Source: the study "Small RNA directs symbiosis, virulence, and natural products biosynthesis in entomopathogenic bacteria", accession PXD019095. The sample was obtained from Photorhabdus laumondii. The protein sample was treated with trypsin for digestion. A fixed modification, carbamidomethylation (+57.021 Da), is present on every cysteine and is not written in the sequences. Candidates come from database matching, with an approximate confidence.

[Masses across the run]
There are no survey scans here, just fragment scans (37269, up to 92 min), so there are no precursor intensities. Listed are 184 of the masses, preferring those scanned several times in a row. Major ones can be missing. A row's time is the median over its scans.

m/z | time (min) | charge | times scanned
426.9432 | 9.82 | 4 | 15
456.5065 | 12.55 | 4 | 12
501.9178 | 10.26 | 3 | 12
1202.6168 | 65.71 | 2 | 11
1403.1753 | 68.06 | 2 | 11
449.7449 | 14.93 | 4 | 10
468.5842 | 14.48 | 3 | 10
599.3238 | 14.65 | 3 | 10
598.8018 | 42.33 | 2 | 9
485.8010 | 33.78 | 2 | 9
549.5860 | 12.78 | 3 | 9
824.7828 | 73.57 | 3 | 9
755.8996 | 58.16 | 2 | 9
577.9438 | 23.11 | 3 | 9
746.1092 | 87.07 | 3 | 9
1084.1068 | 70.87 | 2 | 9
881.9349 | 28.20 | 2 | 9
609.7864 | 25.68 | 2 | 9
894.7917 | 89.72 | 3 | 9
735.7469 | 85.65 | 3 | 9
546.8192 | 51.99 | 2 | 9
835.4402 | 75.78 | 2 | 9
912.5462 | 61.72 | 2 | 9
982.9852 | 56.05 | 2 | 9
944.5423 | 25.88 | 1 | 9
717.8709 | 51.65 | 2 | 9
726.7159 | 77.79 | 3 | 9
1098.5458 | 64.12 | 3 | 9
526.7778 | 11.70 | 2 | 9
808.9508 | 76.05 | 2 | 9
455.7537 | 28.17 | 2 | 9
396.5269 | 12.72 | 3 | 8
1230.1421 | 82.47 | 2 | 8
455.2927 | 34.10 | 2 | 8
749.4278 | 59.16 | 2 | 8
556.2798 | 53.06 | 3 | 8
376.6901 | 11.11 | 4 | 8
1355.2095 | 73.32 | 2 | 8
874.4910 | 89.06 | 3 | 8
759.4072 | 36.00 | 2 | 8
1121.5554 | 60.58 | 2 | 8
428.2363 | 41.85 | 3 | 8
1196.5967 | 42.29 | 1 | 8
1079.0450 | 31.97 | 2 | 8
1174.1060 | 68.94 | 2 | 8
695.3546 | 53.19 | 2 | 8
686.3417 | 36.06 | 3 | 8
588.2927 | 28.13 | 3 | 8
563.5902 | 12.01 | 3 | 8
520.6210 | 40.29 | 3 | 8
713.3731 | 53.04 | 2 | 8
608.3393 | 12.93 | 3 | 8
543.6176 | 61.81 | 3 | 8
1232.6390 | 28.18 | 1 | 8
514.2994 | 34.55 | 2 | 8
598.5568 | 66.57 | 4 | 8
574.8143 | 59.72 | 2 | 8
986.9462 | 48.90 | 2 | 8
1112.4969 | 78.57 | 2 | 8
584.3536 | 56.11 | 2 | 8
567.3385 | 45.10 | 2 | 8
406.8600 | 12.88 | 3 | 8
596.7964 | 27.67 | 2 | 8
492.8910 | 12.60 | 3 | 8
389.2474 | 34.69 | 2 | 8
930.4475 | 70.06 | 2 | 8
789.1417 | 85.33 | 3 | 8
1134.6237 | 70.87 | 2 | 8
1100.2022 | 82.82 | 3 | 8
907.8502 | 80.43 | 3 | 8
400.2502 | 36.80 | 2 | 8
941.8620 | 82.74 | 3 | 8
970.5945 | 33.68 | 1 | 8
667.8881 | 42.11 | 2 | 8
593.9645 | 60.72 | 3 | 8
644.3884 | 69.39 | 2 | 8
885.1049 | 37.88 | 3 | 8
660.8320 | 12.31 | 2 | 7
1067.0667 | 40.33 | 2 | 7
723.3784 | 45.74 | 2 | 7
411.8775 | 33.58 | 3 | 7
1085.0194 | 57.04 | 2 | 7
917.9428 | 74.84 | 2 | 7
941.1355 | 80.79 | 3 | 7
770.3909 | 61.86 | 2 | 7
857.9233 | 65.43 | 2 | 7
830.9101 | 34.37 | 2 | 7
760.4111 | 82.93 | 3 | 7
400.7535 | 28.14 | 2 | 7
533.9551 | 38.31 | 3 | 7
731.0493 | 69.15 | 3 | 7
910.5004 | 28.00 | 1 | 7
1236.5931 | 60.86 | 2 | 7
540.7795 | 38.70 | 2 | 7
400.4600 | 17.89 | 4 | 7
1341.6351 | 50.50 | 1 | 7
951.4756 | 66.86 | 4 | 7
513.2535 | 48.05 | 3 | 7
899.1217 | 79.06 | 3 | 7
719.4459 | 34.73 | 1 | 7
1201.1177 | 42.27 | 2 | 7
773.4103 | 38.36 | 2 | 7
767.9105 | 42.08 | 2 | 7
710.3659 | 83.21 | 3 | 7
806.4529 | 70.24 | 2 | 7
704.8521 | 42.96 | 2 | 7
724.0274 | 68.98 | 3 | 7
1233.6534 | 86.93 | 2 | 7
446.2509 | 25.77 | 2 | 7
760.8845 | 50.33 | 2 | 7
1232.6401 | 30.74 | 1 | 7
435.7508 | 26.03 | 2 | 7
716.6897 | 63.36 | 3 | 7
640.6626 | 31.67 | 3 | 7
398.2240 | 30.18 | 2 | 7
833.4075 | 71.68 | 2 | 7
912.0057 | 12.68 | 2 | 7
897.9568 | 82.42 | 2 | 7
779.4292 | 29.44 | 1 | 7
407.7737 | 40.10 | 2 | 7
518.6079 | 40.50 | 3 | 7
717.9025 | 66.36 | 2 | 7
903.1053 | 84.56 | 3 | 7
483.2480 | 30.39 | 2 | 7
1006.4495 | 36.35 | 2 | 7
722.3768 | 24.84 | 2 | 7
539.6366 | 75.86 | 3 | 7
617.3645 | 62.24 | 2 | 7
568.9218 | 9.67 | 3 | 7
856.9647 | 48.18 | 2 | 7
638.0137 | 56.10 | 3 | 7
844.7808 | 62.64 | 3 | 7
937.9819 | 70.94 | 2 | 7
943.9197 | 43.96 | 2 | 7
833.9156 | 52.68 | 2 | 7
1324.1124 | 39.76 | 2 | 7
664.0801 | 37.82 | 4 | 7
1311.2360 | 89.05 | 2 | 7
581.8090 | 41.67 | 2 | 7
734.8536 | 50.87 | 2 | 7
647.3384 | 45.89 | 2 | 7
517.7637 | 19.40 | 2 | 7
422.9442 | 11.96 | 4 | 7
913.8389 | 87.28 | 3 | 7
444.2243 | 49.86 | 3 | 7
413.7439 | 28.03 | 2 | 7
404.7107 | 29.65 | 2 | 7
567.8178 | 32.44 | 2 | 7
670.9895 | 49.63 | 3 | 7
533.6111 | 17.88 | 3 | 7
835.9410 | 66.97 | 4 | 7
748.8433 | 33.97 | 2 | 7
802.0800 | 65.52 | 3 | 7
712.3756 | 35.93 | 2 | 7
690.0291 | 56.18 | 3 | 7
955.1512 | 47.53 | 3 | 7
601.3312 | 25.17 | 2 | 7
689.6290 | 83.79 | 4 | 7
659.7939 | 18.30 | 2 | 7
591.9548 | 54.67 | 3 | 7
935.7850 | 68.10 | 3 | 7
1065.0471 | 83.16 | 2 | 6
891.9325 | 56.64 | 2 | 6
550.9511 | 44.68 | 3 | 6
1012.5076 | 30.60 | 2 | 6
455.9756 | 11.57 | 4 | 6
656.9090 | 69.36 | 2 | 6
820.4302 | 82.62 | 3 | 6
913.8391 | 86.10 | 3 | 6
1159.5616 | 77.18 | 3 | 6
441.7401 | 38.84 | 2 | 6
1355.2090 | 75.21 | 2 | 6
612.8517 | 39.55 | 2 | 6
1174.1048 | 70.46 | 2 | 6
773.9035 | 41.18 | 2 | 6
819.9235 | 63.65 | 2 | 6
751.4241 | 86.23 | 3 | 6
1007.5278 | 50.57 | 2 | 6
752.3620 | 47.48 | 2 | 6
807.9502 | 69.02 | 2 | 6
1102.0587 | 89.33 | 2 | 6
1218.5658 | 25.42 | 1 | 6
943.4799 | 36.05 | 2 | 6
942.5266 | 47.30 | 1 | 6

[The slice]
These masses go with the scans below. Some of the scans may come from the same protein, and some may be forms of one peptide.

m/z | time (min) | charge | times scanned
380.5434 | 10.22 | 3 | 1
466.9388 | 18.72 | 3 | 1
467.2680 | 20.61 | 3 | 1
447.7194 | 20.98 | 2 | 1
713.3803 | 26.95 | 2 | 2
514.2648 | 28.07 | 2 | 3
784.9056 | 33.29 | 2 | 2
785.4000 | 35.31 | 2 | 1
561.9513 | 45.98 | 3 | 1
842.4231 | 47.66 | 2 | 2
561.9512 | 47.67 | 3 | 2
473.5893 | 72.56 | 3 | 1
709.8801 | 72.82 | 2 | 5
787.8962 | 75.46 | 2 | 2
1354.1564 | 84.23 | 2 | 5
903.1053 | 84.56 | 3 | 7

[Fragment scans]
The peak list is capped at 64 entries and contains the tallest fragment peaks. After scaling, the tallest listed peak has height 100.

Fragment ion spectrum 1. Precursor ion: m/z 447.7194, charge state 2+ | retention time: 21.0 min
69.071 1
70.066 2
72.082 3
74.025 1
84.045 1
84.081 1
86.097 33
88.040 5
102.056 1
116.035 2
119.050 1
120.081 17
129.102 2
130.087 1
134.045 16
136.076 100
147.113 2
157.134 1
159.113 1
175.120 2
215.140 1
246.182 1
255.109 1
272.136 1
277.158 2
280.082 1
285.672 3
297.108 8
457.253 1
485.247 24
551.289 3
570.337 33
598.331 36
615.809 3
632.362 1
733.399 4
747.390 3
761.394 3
Peaks accounted for:
- y1 +D, 134.05
- y2 +Y, 297.11
- b2 +DR, 272.14
- b4 +VN, 485.25
- b5 +I, 598.33
- b6 +Y, 761.39
- y1-18, 116.04
- b2-17, 255.11
- a1, 88.04
- a4, 457.25
- a5, 570.34
- a6, 733.40
- internal IY, 277.16
- imm V, 72.08
- imm L/I, 86.10
- imm Y, 136.08
Call: DRVNIYD (confident)
Source protein: Integration host factor subunit beta (ihfB, Q7N6D2)

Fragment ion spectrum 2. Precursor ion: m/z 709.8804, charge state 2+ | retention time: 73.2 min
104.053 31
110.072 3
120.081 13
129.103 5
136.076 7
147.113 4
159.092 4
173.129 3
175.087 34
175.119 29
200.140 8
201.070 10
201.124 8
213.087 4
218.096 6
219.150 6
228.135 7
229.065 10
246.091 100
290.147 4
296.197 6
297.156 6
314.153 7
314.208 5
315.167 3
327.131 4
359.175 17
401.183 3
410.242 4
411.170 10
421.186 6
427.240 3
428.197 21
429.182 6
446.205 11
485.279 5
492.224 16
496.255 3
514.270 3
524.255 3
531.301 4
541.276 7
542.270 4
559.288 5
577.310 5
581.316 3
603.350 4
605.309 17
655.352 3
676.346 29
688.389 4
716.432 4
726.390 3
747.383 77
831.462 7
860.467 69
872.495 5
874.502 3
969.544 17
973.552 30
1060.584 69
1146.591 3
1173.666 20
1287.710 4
Peaks accounted for:
- y1 +R, 175.12
- y2 +D, 290.15
- y3 +M, 421.19
- y4 +A, 492.22
- y5 +L, 605.31
- y6 +A, 676.35
- y7 +A, 747.38
- y8 +I, 860.47
- y9 +L, 973.55
- y10 +S, 1060.58
- y11 +I, 1173.67
- y12 +N, 1287.71
- b2 +MN, 246.09
- b3 +I, 359.18
- b4 +S, 446.21
- b5 +L, 559.29
- b2-17, 229.07
- b4-18, 428.20
- b4-17, 429.18
- b5-18, 541.28
- b5-17, 542.27
- b6-17, 655.35
- b7-17, 726.39
- a2, 218.10
- a5, 531.30
- internal IS-28, 173.13
- internal NI-28, 200.14
- internal IS, 201.12
- internal NI, 228.14
- internal ISL-18, 296.20
- internal NIS-18, 297.16
- internal ISL, 314.21
- internal NIS, 315.17
- imm M, 104.05
Call: MNISLIAALAMDR (confident)
Source protein: Dihydrofolate reductase (folA, A0A6L9JKV8)

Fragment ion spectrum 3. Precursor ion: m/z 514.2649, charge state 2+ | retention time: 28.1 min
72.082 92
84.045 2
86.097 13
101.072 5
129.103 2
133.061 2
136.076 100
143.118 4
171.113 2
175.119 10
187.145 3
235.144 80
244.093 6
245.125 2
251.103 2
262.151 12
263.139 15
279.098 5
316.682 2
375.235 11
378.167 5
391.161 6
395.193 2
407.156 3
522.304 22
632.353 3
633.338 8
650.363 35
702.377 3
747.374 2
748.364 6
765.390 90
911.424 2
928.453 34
Peaks accounted for:
- y1 +R, 175.12
- y2 +S, 262.15
- y3 +I, 375.24
- y4 +F, 522.30
- y5 +Q, 650.36
- y6 +D, 765.39
- y7 +Y, 928.45
- b2 +VY, 263.14
- b3 +D, 378.17
- y5-18, 632.35
- y5-17, 633.34
- y5-18^2, 316.68
- y6-18, 747.37
- y7-17, 911.42
- b6-18, 748.36
- a2, 235.14
- internal DQ, 244.09
- internal YD-28, 251.10
- internal YD, 279.10
- internal DQF, 391.16
- internal YDQ, 407.16
- imm V, 72.08
- imm Q-17, 84.05
- imm L/I, 86.10
- imm Q, 101.07
- imm Y, 136.08
Call: VYDQFISR (confident)
Source protein: Dihydrofolate reductase (folA, A0A6L9JKV8)

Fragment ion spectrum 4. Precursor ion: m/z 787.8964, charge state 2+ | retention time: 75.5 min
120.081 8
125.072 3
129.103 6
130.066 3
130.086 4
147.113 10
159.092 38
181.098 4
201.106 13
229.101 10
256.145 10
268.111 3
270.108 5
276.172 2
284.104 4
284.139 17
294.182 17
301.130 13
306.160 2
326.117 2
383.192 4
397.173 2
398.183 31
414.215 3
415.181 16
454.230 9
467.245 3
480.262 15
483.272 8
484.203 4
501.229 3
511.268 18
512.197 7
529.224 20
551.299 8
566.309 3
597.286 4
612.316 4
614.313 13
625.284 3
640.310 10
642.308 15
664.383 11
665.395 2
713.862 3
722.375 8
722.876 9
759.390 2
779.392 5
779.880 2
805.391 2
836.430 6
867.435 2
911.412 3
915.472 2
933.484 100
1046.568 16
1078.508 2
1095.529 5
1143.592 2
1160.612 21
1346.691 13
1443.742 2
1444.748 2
Peaks accounted for:
- y1 +K, 147.11
- y2 +F, 294.18
- y3 +W, 480.26
- y4 +A, 551.30
- y5 +L, 664.38
- y7 +GD, 836.43
- y8 +P, 933.48
- y8^2, 467.25
- y9 +L, 1046.57
- y10 +N, 1160.61
- y11 +W, 1346.69
- y12 +P, 1443.74
- y12^2, 722.38
- b2 +MP, 229.10
- b3 +W, 415.18
- b4 +N, 529.22
- b5 +L, 642.31
- b8 +PGD, 911.41
- b10 +LA, 1095.53
- y1-18, 129.10
- y1-17, 130.09
- y2-18, 276.17
- y8-18, 915.47
- y10-17, 1143.59
- y12-17^2, 713.86
- b3-18, 397.17
- b4-17, 512.20
- b5-17, 625.28
- b10-17, 1078.51
- a2, 201.11
- a4, 501.23
- a5, 614.31
- internal PW-28, 256.15
- internal PGD, 270.11
- internal PW, 284.14
- internal WN, 301.13
- internal LPGD, 383.19
- internal PWN, 398.18
- internal WNL, 414.22
- internal PGDLA, 454.23
- internal PWNL, 511.27
- internal PGDLAW, 640.31
- imm F, 120.08
- imm W, 159.09
- y5 isotope, 665.40
- y12^2 isotope, 722.88
- y12 isotope, 1444.75
Call: MPWNLPGDLAWFK (confident)
Source protein: Dihydrofolate reductase (folA, A0A6L9JKV8)

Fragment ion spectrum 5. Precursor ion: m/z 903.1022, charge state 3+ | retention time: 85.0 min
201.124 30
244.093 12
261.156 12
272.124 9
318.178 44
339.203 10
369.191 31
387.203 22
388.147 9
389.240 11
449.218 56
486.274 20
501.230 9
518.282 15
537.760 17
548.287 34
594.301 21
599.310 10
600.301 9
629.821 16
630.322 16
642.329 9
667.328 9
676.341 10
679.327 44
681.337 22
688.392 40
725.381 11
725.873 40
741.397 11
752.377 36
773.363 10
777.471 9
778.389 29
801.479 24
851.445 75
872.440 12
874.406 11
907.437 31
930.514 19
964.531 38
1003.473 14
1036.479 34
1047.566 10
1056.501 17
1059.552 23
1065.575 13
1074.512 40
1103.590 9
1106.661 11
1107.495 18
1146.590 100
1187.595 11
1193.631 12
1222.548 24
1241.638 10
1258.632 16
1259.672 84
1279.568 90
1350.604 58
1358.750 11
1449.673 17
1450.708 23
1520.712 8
Peaks accounted for:
- y3 +GGK, 261.16
- y4 +G, 318.18
- y5 +M, 449.22
- y6 +V, 548.29
- y7 +M, 679.33
- y8 +V, 778.39
- y9 +E, 907.44
- y10 +E, 1036.48
- y12 +DA, 1222.55
- y13 +G, 1279.57
- y14 +A, 1350.60
- y15 +V, 1449.67
- y16 +A, 1520.71
- b2 +VT, 201.12
- b3 +W, 387.20
- b4 +V, 486.27
- b9, 1003.47
- b10 +A, 1074.51
- b11 +L, 1187.60
- b12 +A, 1258.63
- b3-18, 369.19
- b6-18, 642.33
- b7-18, 741.40
- b10-18, 1056.50
- internal AGD, 244.09
Call: VTWVSSVDEALAVAGDAEEVMVMGGGK (confident)
Source protein: Dihydrofolate reductase (folA, A0A6L9JKV8)

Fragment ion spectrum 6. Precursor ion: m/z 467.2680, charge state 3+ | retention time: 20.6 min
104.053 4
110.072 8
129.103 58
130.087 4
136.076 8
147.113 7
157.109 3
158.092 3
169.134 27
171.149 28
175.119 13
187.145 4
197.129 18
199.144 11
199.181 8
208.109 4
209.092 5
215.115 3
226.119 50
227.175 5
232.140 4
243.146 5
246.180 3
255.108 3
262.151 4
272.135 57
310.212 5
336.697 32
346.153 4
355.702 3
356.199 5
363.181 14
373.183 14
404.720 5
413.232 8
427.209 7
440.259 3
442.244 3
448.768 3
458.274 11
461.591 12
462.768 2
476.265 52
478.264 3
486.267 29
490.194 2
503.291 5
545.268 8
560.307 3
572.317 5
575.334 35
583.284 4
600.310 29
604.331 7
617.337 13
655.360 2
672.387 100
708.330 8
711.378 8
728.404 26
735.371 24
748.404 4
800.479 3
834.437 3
Peaks accounted for:
- y1 +R, 175.12
- y2 +G, 232.14
- y3 +M, 363.18
- y4 +I, 476.27
- y5 +V, 575.33
- y6 +P, 672.39
- y6^2, 336.70
- y7 +K, 800.48
- b2 +RN[Deamidated], 272.14
- b3 +T, 373.18
- b4 +L, 486.27
- b5 +N, 600.31
- b6 +K, 728.40
- b7^2 +P, 413.23
- b8^2 +V, 462.77
- y1-18, 157.11
- y1-17, 158.09
- y2-17, 215.12
- y3-17, 346.15
- y6-17, 655.36
- b2-17, 255.11
- b5-17, 583.28
- b6-17, 711.38
- b6-18^2, 355.70
- b7-17^2, 404.72
- b11-18^2, 604.33
- a4, 458.27
- a5, 572.32
- p-17^3, 461.59
- internal PV-28, 169.13
- internal PV, 197.13
- internal NK, 243.15
- internal PVI, 310.21
- imm M, 104.05
Call: RN[Deamidated]TLNKPVIMGR (confident)
Source protein: Dihydrofolate reductase (folA, A0A6L9JKV8)

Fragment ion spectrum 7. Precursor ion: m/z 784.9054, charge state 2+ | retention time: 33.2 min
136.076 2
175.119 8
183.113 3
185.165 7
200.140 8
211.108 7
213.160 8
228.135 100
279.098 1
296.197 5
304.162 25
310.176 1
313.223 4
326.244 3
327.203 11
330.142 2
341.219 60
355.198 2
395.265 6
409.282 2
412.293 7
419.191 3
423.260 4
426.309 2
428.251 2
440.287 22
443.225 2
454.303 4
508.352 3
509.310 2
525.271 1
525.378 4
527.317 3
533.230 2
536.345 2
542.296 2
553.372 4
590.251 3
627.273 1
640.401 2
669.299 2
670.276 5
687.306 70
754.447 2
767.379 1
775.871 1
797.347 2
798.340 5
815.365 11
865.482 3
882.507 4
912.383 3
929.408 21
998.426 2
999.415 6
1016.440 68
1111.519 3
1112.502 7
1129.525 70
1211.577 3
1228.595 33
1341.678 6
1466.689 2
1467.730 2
Peaks accounted for:
- y1 +R, 175.12
- y2 +E, 304.16
- y3 +D, 419.19
- y4 +N, 533.23
- y5 +G, 590.25
- y6 +P, 687.31
- y7 +Q, 815.37
- y8 +N, 929.41
- y9 +S, 1016.44
- y10 +L, 1129.53
- y11 +V, 1228.60
- y12 +I, 1341.68
- b2 +LN, 228.14
- b3 +I, 341.22
- b4 +V, 440.29
- b5 +L, 553.37
- b6 +S, 640.40
- b7 +N, 754.45
- b8 +Q, 882.51
- y6-18, 669.30
- y6-17, 670.28
- y7-17, 798.34
- y8-17, 912.38
- y9-18, 998.43
- y9-17, 999.42
- y10-18, 1111.52
- y10-17, 1112.50
- y11-17, 1211.58
- b2-17, 211.11
- b4-17, 423.26
- b5-17, 536.35
- b8-17, 865.48
- a2, 200.14
- a3, 313.22
- a4, 412.29
- a5, 525.38
- internal IV-28, 185.17
- internal IV, 213.16
- internal IVL, 326.24
- internal NIV, 327.20
- internal SNQ, 330.14
- internal LSNQ, 443.23
Call: LNIVLSNQPGNDER (confident)
Source protein: Dihydrofolate reductase (folA, A0A6L9JKV8)

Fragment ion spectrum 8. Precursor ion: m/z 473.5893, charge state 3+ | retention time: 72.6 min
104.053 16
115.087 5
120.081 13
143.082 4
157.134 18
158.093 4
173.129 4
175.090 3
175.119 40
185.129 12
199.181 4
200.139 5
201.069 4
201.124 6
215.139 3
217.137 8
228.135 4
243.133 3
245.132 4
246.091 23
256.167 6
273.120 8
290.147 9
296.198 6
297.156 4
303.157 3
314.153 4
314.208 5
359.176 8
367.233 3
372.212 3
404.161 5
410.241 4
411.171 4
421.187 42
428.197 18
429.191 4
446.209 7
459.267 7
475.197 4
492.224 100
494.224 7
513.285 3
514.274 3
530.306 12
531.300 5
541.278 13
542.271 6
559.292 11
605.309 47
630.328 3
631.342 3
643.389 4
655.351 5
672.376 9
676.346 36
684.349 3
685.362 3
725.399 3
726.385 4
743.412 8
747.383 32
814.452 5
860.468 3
Same neutral mass as scan 2, in a different charge state. Shared peaks include scan 2's y1, y2, y3, y4, y5, y6, y7 and y8.
Peaks accounted for:
- y1 +R, 175.12
- y2 +D, 290.15
- y3 +M, 421.19
- y4 +A, 492.22
- y5 +L, 605.31
- y5^2, 303.16
- y6 +A, 676.35
- y7 +A, 747.38
- y8 +I, 860.47
- b2 +MN, 246.09
- b3 +I, 359.18
- b4 +S, 446.21
- b5 +L, 559.29
- b6 +I, 672.38
- b7 +A, 743.41
- b8 +A, 814.45
- y1-17, 158.09
- y2-17, 273.12
- y3-17, 404.16
- y4-17, 475.20
- b4-18, 428.20
- b5-18, 541.28
- b6-17, 655.35
- b7-18, 725.40
- b7-17, 726.39
- a5, 531.30
- internal AA-28, 115.09
- internal AA, 143.08
- internal IA-28, 157.13
- internal IS-28, 173.13
- internal IA, 185.13
- internal NI-28, 200.14
- internal IS, 201.12
- internal NI, 228.14
- internal IAA, 256.17
- internal ISL-18, 296.20
- internal ISL, 314.21
- imm M, 104.05
Call: MNISLIAALAMDR (confident)
Source protein: Dihydrofolate reductase (folA, A0A6L9JKV8)

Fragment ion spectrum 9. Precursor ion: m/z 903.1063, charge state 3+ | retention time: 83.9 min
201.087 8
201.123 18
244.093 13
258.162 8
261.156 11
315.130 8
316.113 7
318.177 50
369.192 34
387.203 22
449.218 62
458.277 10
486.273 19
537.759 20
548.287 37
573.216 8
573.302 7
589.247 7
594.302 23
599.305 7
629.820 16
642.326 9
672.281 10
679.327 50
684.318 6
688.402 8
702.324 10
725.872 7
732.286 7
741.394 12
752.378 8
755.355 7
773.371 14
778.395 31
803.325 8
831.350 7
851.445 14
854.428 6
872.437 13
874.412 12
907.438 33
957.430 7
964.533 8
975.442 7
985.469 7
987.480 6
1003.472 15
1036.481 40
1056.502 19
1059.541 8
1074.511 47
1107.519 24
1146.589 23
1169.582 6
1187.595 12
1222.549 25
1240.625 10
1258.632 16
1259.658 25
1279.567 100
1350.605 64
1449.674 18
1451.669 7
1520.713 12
Same precursor as scan 5. The peaks in common include scan 5's y8, y9, y10, y12, y13, y14, y15 and y16.
Peaks accounted for:
- y3 +GGK, 261.16
- y4 +G, 318.18
- y5 +M, 449.22
- y6 +V, 548.29
- y7 +M, 679.33
- y8 +V, 778.40
- y9 +E, 907.44
- y10 +E, 1036.48
- y11 +A, 1107.52
- y12 +D, 1222.55
- y13 +G, 1279.57
- y14 +A, 1350.61
- y15 +V, 1449.67
- y16 +A, 1520.71
- b2 +VT, 201.12
- b3 +W, 387.20
- b4 +V, 486.27
- b5 +S, 573.30
- b9, 1003.47
- b10 +A, 1074.51
- b11 +L, 1187.60
- b12 +A, 1258.63
- b3-18, 369.19
- b6-18, 642.33
- b7-18, 741.39
- b9-18, 985.47
- b10-18, 1056.50
- b11-18, 1169.58
- b12-18, 1240.63
- a4, 458.28
- internal EA, 201.09
- internal AGD, 244.09
- internal AGDA, 315.13
- internal DEA, 316.11
Call: VTWVSSVDEALAVAGDAEEVMVMGGGK (confident)
Source protein: Dihydrofolate reductase (folA, A0A6L9JKV8)

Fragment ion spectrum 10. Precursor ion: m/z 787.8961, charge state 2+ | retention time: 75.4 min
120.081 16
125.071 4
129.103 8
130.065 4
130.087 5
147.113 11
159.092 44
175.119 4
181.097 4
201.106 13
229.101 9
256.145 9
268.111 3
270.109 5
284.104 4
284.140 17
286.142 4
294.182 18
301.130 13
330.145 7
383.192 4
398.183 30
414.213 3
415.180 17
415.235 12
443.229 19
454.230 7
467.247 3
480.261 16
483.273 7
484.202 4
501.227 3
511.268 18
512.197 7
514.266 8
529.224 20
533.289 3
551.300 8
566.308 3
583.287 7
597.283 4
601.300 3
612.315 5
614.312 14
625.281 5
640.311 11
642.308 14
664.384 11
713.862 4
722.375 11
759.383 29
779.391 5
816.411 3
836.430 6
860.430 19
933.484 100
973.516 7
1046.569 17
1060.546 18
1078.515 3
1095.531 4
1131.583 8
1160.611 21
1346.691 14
The same precursor as scan 4 and at about the same time. Recurring here: that scan's y5, y7, y8, y8^2, y9, y10, y11 and y12^2.
Peaks accounted for:
- y1 +K, 147.11
- y2 +F, 294.18
- y3 +W, 480.26
- y4 +A, 551.30
- y5 +L, 664.38
- y7 +GD, 836.43
- y8 +P, 933.48
- y8^2, 467.25
- y9 +L, 1046.57
- y10 +N, 1160.61
- y11 +W, 1346.69
- y12^2 +P, 722.38
- b2 +MP, 229.10
- b3 +W, 415.18
- b4 +N, 529.22
- b5 +L, 642.31
- b10, 1095.53
- y1-18, 129.10
- y1-17, 130.09
- y4-18, 533.29
- y12-17^2, 713.86
- b4-17, 512.20
- b5-17, 625.28
- a2, 201.11
- a4, 501.23
- a5, 614.31
- internal PW-28, 256.15
- internal PGD, 270.11
- internal PW, 284.14
- internal GDL, 286.14
- internal WN, 301.13
- internal LPGD, 383.19
- internal PWN, 398.18
- internal WNL, 414.21
- internal PGDLA, 454.23
- internal PWNL, 511.27
- internal PGDLAW, 640.31
- imm F, 120.08
- imm W, 159.09
Call: MPWNLPGDLAWFK (confident)
Source protein: Dihydrofolate reductase (folA, A0A6L9JKV8)

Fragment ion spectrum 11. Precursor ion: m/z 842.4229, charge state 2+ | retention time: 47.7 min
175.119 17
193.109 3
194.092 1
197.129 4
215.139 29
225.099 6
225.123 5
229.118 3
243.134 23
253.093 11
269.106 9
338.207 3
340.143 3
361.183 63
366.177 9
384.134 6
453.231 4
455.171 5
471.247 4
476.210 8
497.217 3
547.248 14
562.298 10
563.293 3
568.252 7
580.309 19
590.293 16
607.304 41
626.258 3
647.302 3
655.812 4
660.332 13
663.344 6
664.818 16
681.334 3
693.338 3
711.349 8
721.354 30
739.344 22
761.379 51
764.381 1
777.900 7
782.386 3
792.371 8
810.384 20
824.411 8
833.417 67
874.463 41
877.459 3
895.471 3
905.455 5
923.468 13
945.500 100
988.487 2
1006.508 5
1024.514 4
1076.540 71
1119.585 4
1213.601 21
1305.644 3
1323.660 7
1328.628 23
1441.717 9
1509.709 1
Peaks accounted for:
- y1 +R, 175.12
- y3 +GE, 361.18
- y4 +D, 476.21
- y5 +A, 547.25
- y6 +L, 660.33
- y7 +T, 761.38
- y8 +I, 874.46
- y9 +A, 945.50
- y10 +M, 1076.54
- y11 +H, 1213.60
- y11^2, 607.30
- y12 +D, 1328.63
- y12^2, 664.82
- y13 +L, 1441.72
- y13^2, 721.35
- y14^2 +I, 777.90
- b2 +EI, 243.13
- b4 +LD, 471.25
- b6 +HM, 739.34
- b7 +A, 810.38
- b8 +I, 923.47
- b9 +T, 1024.51
- b12 +LAD, 1323.66
- y12-18^2, 655.81
- b2-18, 225.12
- b3-18, 338.21
- b4-18, 453.23
- b5-18, 590.29
- b7-18, 792.37
- b8-18, 905.46
- b9-18, 1006.51
- b10-18, 1119.59
- b12-18, 1305.64
- a2, 215.14
- a6, 711.35
- a7, 782.39
- a8, 895.47
- p-18^2, 833.42
- internal DH-28, 225.10
- internal LD, 229.12
- internal DH, 253.09
- internal HM, 269.11
- internal HMA, 340.14
- internal LDH, 366.18
- internal DHM, 384.13
- internal DHMA, 455.17
- internal LDHM, 497.22
Call: EILDHMAITLADGER (confident)
Source protein: Integration host factor subunit beta (ihfB, Q7N6D2)

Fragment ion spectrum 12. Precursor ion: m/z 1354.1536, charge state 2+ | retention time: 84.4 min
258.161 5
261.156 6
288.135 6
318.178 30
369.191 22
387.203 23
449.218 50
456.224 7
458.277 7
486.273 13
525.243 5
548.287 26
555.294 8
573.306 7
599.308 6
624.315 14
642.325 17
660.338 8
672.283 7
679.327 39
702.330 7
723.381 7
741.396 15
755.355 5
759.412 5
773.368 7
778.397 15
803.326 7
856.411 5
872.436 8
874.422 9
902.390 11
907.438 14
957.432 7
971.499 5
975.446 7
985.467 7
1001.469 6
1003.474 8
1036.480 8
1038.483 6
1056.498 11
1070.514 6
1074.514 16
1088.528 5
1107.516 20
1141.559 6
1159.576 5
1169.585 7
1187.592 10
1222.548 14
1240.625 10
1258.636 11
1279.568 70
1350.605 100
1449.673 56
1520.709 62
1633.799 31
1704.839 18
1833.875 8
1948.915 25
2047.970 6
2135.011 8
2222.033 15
The same neutral mass as scan 9, in a different charge state and at about the same time. Recurring here: that scan's y9, y10, y11, y12, y13, y14, y15 and y16.
Peaks accounted for:
- y3 +GGK, 261.16
- y4 +G, 318.18
- y5 +M, 449.22
- y6 +V, 548.29
- y7 +M, 679.33
- y8 +V, 778.40
- y9 +E, 907.44
- y10 +E, 1036.48
- y11 +A, 1107.52
- y12 +D, 1222.55
- y13 +G, 1279.57
- y14 +A, 1350.61
- y15 +V, 1449.67
- y16 +A, 1520.71
- y17 +L, 1633.80
- y18 +A, 1704.84
- y19 +E, 1833.88
- y20 +D, 1948.92
- y21 +V, 2047.97
- y22 +S, 2135.01
- y23 +S, 2222.03
- b3 +VTW, 387.20
- b4 +V, 486.27
- b5 +S, 573.31
- b6 +S, 660.34
- b7 +V, 759.41
- b9 +DE, 1003.47
- b10 +A, 1074.51
- b11 +L, 1187.59
- b12 +A, 1258.64
- b3-18, 369.19
- b5-18, 555.29
- b6-18, 642.33
- b7-18, 741.40
- b9-18, 985.47
- b10-18, 1056.50
- b11-18, 1169.59
- b12-18, 1240.63
- a4, 458.28
- internal TW, 288.14
Call: VTWVSSVDEALAVAGDAEEVMVMGGGK (confident)
Source protein: Dihydrofolate reductase (folA, A0A6L9JKV8)

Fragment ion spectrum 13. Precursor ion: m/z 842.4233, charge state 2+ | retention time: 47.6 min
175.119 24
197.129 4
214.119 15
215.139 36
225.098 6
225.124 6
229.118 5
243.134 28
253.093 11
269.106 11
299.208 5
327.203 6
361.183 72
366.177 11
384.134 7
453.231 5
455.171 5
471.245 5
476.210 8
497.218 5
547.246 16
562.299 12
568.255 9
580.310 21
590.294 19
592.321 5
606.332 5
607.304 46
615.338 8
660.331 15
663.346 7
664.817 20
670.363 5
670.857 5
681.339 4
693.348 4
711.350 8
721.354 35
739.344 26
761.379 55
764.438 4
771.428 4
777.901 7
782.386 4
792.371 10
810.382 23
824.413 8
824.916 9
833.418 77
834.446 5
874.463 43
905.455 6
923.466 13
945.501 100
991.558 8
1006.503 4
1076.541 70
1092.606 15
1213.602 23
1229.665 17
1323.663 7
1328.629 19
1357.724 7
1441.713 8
The same precursor as scan 11 and at about the same time. Recurring here: scan 11's y10, y11, y11^2, y12, y12^2, y13, y13^2 and y14^2.
Peaks accounted for:
- y1 +R, 175.12
- y3 +GE, 361.18
- y4 +D, 476.21
- y5 +A, 547.25
- y6 +L, 660.33
- y7 +T, 761.38
- y8 +I, 874.46
- y9 +A, 945.50
- y10 +M, 1076.54
- y11 +H, 1213.60
- y11^2, 607.30
- y12 +D, 1328.63
- y12^2, 664.82
- y13 +L, 1441.71
- y13^2, 721.35
- y14^2 +I, 777.90
- b2 +EI, 243.13
- b4 +LD, 471.25
- b6 +HM, 739.34
- b7 +A, 810.38
- b8 +I, 923.47
- b12, 1323.66
- b2-18, 225.12
- b4-18, 453.23
- b5-18, 590.29
- b7-18, 792.37
- b8-18, 905.46
- b9-18, 1006.50
- a2, 215.14
- a6, 711.35
- a7, 782.39
- p-18^2, 833.42
- internal DH-28, 225.10
- internal LD, 229.12
- internal DH, 253.09
- internal HM, 269.11
- internal LDH, 366.18
- internal DHM, 384.13
- internal DHMA, 455.17
- internal LDHM, 497.22
Call: EILDHMAITLADGER (confident)
Source protein: Integration host factor subunit beta (ihfB, Q7N6D2)
Probably co-isolated: AAALQHTNLTEFVLR, 2+, precursor 842.46. Ions: b3 214.12, b4 327.20, b6 592.32, y6 764.44, y8 991.56, y9 1092.61, y10 1229.67, y11 1357.72

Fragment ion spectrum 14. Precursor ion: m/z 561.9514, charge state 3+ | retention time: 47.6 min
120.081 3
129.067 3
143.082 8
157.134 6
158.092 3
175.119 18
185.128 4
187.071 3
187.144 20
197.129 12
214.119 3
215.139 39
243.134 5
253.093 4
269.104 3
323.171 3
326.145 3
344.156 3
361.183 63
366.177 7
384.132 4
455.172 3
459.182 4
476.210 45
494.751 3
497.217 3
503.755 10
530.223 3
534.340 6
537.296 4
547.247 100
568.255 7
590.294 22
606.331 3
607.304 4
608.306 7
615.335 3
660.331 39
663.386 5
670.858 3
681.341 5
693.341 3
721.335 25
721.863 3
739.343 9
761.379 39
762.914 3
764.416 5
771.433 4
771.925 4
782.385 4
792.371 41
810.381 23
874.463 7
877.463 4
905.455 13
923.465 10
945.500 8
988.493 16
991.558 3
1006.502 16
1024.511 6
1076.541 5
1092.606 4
The same neutral mass as scan 13, at another charge and at about the same time. Shared peaks include that scan's y4, y5, y6, y7, y8, y9, y10 and y11^2.
Peaks accounted for:
- y1 +R, 175.12
- y3 +GE, 361.18
- y4 +D, 476.21
- y5 +A, 547.25
- y6 +L, 660.33
- y7 +T, 761.38
- y8 +I, 874.46
- y9 +A, 945.50
- y10 +M, 1076.54
- y11^2 +H, 607.30
- b2 +EI, 243.13
- b5 +LDH, 608.31
- b6 +M, 739.34
- b7 +A, 810.38
- b8 +I, 923.47
- b9 +T, 1024.51
- y1-17, 158.09
- y3-17, 344.16
- y4-17, 459.18
- y5-17, 530.22
- b5-18, 590.29
- b7-18, 792.37
- b8-18, 905.46
- b9-18, 1006.50
- b9-18^2, 503.76
- a2, 215.14
- a7, 782.39
- internal AI-28, 157.13
- internal AI, 185.13
- internal AD, 187.07
- internal DH, 253.09
- internal HM, 269.10
- internal LDH, 366.18
- internal DHM, 384.13
- internal DHMA, 455.17
- internal LDHM, 497.22
Call: EILDHMAITLADGER (confident)
Source protein: Integration host factor subunit beta (ihfB, Q7N6D2)
Probably co-isolated: AAALQHTNLTEFVLR, 3+, precursor 561.98. Ions: b2 143.08, b3 214.12, y4 534.34, y5 663.39, y8 991.56, y9 1092.61

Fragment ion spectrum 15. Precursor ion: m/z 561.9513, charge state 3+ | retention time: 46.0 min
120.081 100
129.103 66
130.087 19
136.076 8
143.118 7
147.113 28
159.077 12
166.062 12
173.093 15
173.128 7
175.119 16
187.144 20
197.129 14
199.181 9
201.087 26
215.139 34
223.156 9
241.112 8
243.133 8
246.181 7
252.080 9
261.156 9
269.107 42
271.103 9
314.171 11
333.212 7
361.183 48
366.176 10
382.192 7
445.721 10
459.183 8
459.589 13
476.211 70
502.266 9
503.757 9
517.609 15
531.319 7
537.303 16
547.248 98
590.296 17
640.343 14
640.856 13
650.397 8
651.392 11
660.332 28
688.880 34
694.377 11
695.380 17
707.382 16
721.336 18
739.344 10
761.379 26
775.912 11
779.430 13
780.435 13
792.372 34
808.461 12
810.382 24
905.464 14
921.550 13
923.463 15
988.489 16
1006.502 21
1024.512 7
The same neutral mass as scan 13, at another charge, but 2 min earlier. The peaks in common include that scan's b7, b8, y1, y3, y4, y5, y6 and y7.
Peaks accounted for:
- y1 +R, 175.12
- y3 +GE, 361.18
- y4 +D, 476.21
- y5 +A, 547.25
- y6 +L, 660.33
- y7 +T, 761.38
- b2 +EI, 243.13
- b6, 739.34
- b7 +A, 810.38
- b8 +I, 923.46
- b9 +T, 1024.51
- y4-17, 459.18
- b5-18, 590.30
- b7-18, 792.37
- b9-18, 1006.50
- b9-18^2, 503.76
- a2, 215.14
- internal HM-28, 241.11
- internal HM, 269.11
- internal LDH, 366.18
Call: EILDHMAITLADGER (confident)
Source protein: Integration host factor subunit beta (ihfB, Q7N6D2)

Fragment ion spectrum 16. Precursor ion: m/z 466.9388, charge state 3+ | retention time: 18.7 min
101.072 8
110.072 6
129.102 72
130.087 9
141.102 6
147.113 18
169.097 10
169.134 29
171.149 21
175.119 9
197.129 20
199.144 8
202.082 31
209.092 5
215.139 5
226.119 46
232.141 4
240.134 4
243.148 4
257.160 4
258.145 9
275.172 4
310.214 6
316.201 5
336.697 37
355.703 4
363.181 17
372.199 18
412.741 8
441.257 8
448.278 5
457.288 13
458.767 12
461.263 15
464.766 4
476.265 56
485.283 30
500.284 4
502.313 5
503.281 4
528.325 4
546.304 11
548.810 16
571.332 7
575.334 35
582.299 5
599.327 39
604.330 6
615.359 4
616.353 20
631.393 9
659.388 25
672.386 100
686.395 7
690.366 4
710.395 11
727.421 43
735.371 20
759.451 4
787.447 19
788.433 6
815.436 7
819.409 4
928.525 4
Against scan 6, this peptide measures about 0.99 Da lighter. Shared peaks include that scan's y1, y2, y3, y4, y5, y6 and y6^2. Moved by the same mass, divided by the ion's charge: that scan's b3 to 372.20, b4 to 485.28, b5 to 599.33, b6 to 727.42, b7^2 to 412.74.
Peaks accounted for:
- y1 +R, 175.12
- y2 +G, 232.14
- y3 +M, 363.18
- y4 +I, 476.27
- y5 +V, 575.33
- y6 +P, 672.39
- y6^2, 336.70
- b3 +RNT, 372.20
- b4 +L, 485.28
- b4^2, 243.15
- b5 +N, 599.33
- b6 +K, 727.42
- b7^2 +P, 412.74
- b5-17, 582.30
- b6-17, 710.40
- b6-17^2, 355.70
- b11-17^2, 604.33
- a4, 457.29
- a5, 571.33
- p-17^3, 461.26
- internal PV-28, 169.13
- internal PV, 197.13
- internal TL, 215.14
- internal PVI, 310.21
- internal PVIM, 441.26
Call: RNTLNKPVIMGR (confident)
Source protein: Dihydrofolate reductase (folA, A0A6L9JKV8)

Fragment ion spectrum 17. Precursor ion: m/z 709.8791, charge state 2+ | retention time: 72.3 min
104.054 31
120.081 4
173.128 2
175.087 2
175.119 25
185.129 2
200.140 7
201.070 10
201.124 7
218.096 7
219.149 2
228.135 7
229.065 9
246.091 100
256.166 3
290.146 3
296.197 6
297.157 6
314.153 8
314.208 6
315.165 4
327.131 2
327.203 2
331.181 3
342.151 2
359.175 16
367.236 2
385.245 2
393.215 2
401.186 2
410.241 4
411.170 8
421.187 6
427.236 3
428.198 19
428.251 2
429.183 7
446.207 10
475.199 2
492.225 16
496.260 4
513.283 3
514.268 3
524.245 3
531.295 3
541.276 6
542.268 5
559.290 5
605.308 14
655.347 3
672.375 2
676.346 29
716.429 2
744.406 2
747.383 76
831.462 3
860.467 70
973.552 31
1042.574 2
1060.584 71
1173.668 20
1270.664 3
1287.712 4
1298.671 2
The same neutral mass as scan 8, in a different charge state and at about the same time. Recurring here: scan 8's y1, y2, y3, y4, y5, y6, y7 and y8.
Peaks accounted for:
- y1 +R, 175.12
- y2 +D, 290.15
- y3 +M, 421.19
- y4 +A, 492.23
- y5 +L, 605.31
- y6 +A, 676.35
- y7 +A, 747.38
- y8 +I, 860.47
- y9 +L, 973.55
- y10 +S, 1060.58
- y11 +I, 1173.67
- y12 +N, 1287.71
- b2 +MN, 246.09
- b3 +I, 359.18
- b4 +S, 446.21
- b5 +L, 559.29
- b6 +I, 672.38
- y4-17, 475.20
- y10-18, 1042.57
- b2-17, 229.07
- b3-17, 342.15
- b4-18, 428.20
- b4-17, 429.18
- b5-18, 541.28
- b5-17, 542.27
- b6-17, 655.35
- a2, 218.10
- a3, 331.18
- a5, 531.30
- internal IS-28, 173.13
- internal IA, 185.13
- internal NI-28, 200.14
- internal IS, 201.12
- internal NI, 228.14
- internal IAA, 256.17
- internal ISL-18, 296.20
- internal NIS-18, 297.16
- internal ISL, 314.21
- internal NIS, 315.17
- internal AALA, 327.20
- internal SLIA, 385.25
- internal NISL, 428.25
- imm M, 104.05
Call: MNISLIAALAMDR (confident)
Source protein: Dihydrofolate reductase (folA, A0A6L9JKV8)
Probably co-isolated: IQGIGAGFIPDNLDLTLVDR, 3+, precursor 709.72. Ions: y6 716.43, b8 744.41, y7 831.46, y11 1270.66

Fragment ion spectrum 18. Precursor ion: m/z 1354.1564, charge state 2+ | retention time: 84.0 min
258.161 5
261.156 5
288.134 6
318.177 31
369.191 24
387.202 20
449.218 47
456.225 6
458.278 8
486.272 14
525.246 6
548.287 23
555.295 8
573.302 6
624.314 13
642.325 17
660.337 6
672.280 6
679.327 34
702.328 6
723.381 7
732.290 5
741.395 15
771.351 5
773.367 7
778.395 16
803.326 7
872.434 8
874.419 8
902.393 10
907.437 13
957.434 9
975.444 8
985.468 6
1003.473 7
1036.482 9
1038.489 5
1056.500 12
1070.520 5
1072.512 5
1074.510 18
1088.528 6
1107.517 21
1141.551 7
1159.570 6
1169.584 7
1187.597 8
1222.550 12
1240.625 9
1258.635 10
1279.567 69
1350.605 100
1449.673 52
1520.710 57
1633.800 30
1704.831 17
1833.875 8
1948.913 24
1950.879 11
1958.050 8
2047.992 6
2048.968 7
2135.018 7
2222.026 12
Same neutral mass as scan 9, at another charge and at about the same time. Shared peaks include that scan's y9, y10, y11, y12, y13, y14, y15 and y16.
Peaks accounted for:
- y3 +GGK, 261.16
- y4 +G, 318.18
- y5 +M, 449.22
- y6 +V, 548.29
- y7 +M, 679.33
- y8 +V, 778.40
- y9 +E, 907.44
- y10 +E, 1036.48
- y11 +A, 1107.52
- y12 +D, 1222.55
- y13 +G, 1279.57
- y14 +A, 1350.61
- y15 +V, 1449.67
- y16 +A, 1520.71
- y17 +L, 1633.80
- y18 +A, 1704.83
- y19 +E, 1833.88
- y20 +D, 1948.91
- y22 +SV, 2135.02
- y23 +S, 2222.03
- b3 +VTW, 387.20
- b4 +V, 486.27
- b5 +S, 573.30
- b6 +S, 660.34
- b9 +VDE, 1003.47
- b10 +A, 1074.51
- b11 +L, 1187.60
- b12 +A, 1258.64
- b3-18, 369.19
- b5-18, 555.30
- b6-18, 642.33
- b7-18, 741.40
- b9-18, 985.47
- b10-18, 1056.50
- b11-18, 1169.58
- b12-18, 1240.63
- a4, 458.28
- internal TW, 288.13
Call: VTWVSSVDEALAVAGDAEEVMVMGGGK (confident)
Source protein: Dihydrofolate reductase (folA, A0A6L9JKV8)

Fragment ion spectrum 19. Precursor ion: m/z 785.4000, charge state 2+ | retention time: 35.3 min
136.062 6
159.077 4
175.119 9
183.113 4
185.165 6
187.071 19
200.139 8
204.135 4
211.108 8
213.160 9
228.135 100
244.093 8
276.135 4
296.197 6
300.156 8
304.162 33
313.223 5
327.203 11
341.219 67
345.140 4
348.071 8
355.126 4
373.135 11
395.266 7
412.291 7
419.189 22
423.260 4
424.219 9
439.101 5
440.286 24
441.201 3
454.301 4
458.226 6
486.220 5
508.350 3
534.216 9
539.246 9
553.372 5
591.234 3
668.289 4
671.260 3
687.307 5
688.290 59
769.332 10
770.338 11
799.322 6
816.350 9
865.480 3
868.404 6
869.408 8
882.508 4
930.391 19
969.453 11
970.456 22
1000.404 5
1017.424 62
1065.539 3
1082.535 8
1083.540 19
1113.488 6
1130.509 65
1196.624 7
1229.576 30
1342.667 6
Relative to scan 7, the neutral mass is about 0.99 Da heavier. Shared peaks include scan 7's b2, b3, b4, b5, b8, y1, y2 and y3. Shifted by that mass: scan 7's y4 to 534.22, y5 to 591.23, y6 to 688.29, y7 to 816.35, y8 to 930.39.
Peaks accounted for:
- y1 +R, 175.12
- y2 +E, 304.16
- y3 +D, 419.19
- y4 +N[Deamidated], 534.22
- y5 +G, 591.23
- y6 +P, 688.29
- y7 +Q, 816.35
- y8 +N, 930.39
- y9 +S, 1017.42
- y10 +L, 1130.51
- y11 +V, 1229.58
- y12 +I, 1342.67
- b2 +LN, 228.14
- b3 +I, 341.22
- b4 +V, 440.29
- b5 +L, 553.37
- b8 +SNQ, 882.51
- y6-17, 671.26
- y7-17, 799.32
- y9-17, 1000.40
- y10-17, 1113.49
- b2-17, 211.11
- b4-17, 423.26
- b8-17, 865.48
- a2, 200.14
- a3, 313.22
- a4, 412.29
- internal IV-28, 185.17
- internal IV, 213.16
- internal NIV, 327.20
Call: LNIVLSNQPGN[Deamidated]DER (confident)
Source protein: Dihydrofolate reductase (folA, A0A6L9JKV8)

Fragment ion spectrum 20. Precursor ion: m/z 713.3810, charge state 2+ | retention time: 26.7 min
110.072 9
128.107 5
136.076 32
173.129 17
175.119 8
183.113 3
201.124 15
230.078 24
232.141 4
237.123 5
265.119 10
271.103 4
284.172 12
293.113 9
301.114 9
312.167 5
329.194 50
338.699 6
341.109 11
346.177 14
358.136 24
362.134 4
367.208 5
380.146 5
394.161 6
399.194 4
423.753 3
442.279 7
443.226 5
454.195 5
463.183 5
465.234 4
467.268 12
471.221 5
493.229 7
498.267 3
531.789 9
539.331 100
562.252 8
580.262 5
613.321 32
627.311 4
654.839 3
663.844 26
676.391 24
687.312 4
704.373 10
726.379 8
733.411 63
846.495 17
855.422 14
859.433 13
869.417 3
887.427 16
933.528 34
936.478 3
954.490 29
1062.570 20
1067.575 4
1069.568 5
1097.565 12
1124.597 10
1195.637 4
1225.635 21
Peaks accounted for:
- y1 +R, 175.12
- y2 +G, 232.14
- y3 +P, 329.19
- y4 +L, 442.28
- y5 +P, 539.33
- y6 +H, 676.39
- y6^2, 338.70
- y7 +G, 733.41
- y7^2, 367.21
- y8 +I, 846.50
- y8^2, 423.75
- y9 +S, 933.53
- y9^2, 467.27
- y10 +E, 1062.57
- y10^2, 531.79
- y11 +Y, 1225.64
- y11^2, 613.32
- y12^2 +T, 663.84
- b2 +VT, 201.12
- b4 +YE, 493.23
- b5 +S, 580.26
- b8 +IGH, 887.43
- b10 +PL, 1097.57
- y3-17, 312.17
- y12-18^2, 654.84
- b2-18, 183.11
- b3-18, 346.18
- b5-18, 562.25
- b8-18, 869.42
- a2, 173.13
- a4, 465.23
- a8, 859.43
- a10, 1069.57
- p-18^2, 704.37
- internal TY-28, 237.12
- internal TY, 265.12
- internal YE, 293.11
- internal YES-18, 362.13
- internal YES, 380.15
- internal TYE, 394.16
- imm H, 110.07
- imm Y, 136.08
Call: VTYESIGHPLPGR (confident)
Source protein: Dihydrofolate reductase (folA, A0A6L9JKV8)
Probably co-isolated: DNAGIVEVEVDHK, 2+, precursor 712.85. Ions: b2 230.08, y2 284.17, b3 301.11, b4 358.14, y3 399.19, b5 471.22, y4 498.27, y5 627.31, y6 726.38, y7 855.42, y8 954.49, y9 1067.58, y10 1124.60, y11 1195.64

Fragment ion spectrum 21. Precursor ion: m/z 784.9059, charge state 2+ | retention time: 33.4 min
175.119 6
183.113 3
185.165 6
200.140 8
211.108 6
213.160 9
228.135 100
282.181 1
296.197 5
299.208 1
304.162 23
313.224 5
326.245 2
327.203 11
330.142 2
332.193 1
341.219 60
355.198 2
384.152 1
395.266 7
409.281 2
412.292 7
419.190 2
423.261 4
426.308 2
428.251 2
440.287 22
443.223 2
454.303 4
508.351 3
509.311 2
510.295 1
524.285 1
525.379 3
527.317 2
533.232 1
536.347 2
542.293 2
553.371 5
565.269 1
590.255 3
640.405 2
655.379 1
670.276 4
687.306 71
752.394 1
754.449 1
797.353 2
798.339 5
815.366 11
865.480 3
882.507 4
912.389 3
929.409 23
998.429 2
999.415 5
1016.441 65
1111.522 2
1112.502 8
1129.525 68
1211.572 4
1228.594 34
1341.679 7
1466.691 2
Same precursor as scan 7 and at about the same time. Shared peaks include scan 7's y5, y6, y7, y8, y9, y10, y11 and y12.
Peaks accounted for:
- y1 +R, 175.12
- y2 +E, 304.16
- y3 +D, 419.19
- y4 +N, 533.23
- y5 +G, 590.26
- y6 +P, 687.31
- y7 +Q, 815.37
- y8 +N, 929.41
- y9 +S, 1016.44
- y10 +L, 1129.53
- y10^2, 565.27
- y11 +V, 1228.59
- y12 +I, 1341.68
- b2 +LN, 228.14
- b3 +I, 341.22
- b4 +V, 440.29
- b5 +L, 553.37
- b6 +S, 640.41
- b7 +N, 754.45
- b8 +Q, 882.51
- y6-17, 670.28
- y7-18, 797.35
- y7-17, 798.34
- y8-17, 912.39
- y9-18, 998.43
- y9-17, 999.42
- y10-18, 1111.52
- y10-17, 1112.50
- y11-17, 1211.57
- b2-17, 211.11
- b4-17, 423.26
- b5-17, 536.35
- b8-17, 865.48
- a2, 200.14
- a3, 313.22
- a4, 412.29
- a5, 525.38
- internal IV-28, 185.17
- internal IV, 213.16
- internal IVL, 326.25
- internal NIV, 327.20
- internal SNQ, 330.14
- internal PGND, 384.15
- internal LSNQ, 443.22
Call: LNIVLSNQPGNDER (confident)
Source protein: Dihydrofolate reductase (folA, A0A6L9JKV8)

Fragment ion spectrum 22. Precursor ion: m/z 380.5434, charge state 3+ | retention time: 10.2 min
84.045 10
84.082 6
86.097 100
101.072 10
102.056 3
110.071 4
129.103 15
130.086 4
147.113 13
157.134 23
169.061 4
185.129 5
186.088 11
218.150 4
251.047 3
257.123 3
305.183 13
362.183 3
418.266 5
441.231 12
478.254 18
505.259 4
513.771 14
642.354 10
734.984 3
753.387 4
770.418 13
Peaks accounted for:
- y1 +K, 147.11
- y2 +A, 218.15
- y3 +S, 305.18
- y4 +I, 418.27
- y6 +SH, 642.35
- y7 +Q, 770.42
- y9^2 +GQ, 478.25
- y10^2 +A, 513.77
- b2 +LA, 185.13
- y1-18, 129.10
- y1-17, 130.09
- y7-17, 753.39
- y8-17^2, 441.23
- y10-17^2, 505.26
- a2, 157.13
- internal GQ, 186.09
- internal QQ, 257.12
- imm Q-17, 84.05
- imm K-17, 84.08
- imm L/I, 86.10
- imm Q, 101.07
- imm H, 110.07
Call: LAGQQSHISAK (confident)
Source protein: Integration host factor subunit beta (ihfB, Q7N6D2)

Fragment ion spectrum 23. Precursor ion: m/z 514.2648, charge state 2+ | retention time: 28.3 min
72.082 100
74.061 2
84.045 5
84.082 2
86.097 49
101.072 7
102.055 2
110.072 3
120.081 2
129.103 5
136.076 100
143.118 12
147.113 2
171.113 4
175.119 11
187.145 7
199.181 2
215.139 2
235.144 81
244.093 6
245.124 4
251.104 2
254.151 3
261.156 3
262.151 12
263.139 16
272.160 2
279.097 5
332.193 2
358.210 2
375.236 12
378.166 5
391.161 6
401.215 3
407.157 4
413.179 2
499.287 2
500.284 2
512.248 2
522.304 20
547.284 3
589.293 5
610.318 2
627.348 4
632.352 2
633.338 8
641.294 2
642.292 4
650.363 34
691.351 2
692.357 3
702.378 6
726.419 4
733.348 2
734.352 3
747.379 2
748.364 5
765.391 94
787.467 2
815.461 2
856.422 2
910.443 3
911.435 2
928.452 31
Same precursor as scan 3 and at about the same time. The peaks in common include that scan's b3, y1, y2, y3, y4, y5, y6 and y7.
Peaks accounted for:
- y1 +R, 175.12
- y2 +S, 262.15
- y3 +I, 375.24
- y4 +F, 522.30
- y5 +Q, 650.36
- y6 +D, 765.39
- y7 +Y, 928.45
- b2 +VY, 263.14
- b3 +D, 378.17
- y3-17, 358.21
- y5-18, 632.35
- y5-17, 633.34
- y6-18, 747.38
- y7-18, 910.44
- y7-17, 911.44
- b6-18, 748.36
- a2, 235.14
- internal DQ, 244.09
- internal YD-28, 251.10
- internal YD, 279.10
- internal DQF, 391.16
- internal YDQ, 407.16
- imm V, 72.08
- imm Q-17, 84.05
- imm L/I, 86.10
- imm Q, 101.07
- imm F, 120.08
- imm Y, 136.08
Call: VYDQFISR (confident)
Source protein: Dihydrofolate reductase (folA, A0A6L9JKV8)
Probably co-isolated: AKVEAQVIIEQANK, 3+, precursor 514.30. Ions: y1 147.11, y2 261.16, y3 332.19, b5 499.29, y5 589.29, b6 627.35, y6 702.38, b7 726.42, y7 815.46

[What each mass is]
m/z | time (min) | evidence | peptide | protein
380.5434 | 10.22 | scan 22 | LAGQQSHISAK | ihfB
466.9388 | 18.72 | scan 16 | RNTLNKPVIMGR | folA
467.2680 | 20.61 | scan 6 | RN[Deamidated]TLNKPVIMGR | folA
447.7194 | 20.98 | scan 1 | DRVNIYD | ihfB
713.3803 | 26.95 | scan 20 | VTYESIGHPLPGR | folA
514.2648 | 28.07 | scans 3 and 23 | VYDQFISR | folA
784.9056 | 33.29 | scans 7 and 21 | LNIVLSNQPGNDER | folA
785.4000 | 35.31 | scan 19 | LNIVLSNQPGN[Deamidated]DER | folA
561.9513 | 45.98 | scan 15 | EILDHMAITLADGER | ihfB
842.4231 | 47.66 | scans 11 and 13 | EILDHMAITLADGER | ihfB
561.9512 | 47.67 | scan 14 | EILDHMAITLADGER | ihfB
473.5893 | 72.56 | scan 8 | MNISLIAALAMDR | folA
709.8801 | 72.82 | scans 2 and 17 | MNISLIAALAMDR | folA
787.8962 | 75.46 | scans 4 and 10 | MPWNLPGDLAWFK | folA
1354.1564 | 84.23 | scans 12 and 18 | VTWVSSVDEALAVAGDAEEVMVMGGGK | folA
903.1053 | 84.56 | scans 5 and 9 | VTWVSSVDEALAVAGDAEEVMVMGGGK | folA

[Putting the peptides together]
- Scans 1, 11, 13, 14, 15 and 22: 3 peptides of Integration host factor subunit beta (ihfB, Q7N6D2). These scans cover residues 10-20, 28-42 and 88-94 of its 94 residues.
- Scans 2, 3, 4, 5, 6, 7, 8, 9, 10, 12, 16, 17, 18, 19, 20, 21 and 23: 7 peptides of Dihydrofolate reductase (folA, A0A6L9JKV8). These scans cover residues 1-13 and 21-107 of its 161 residues.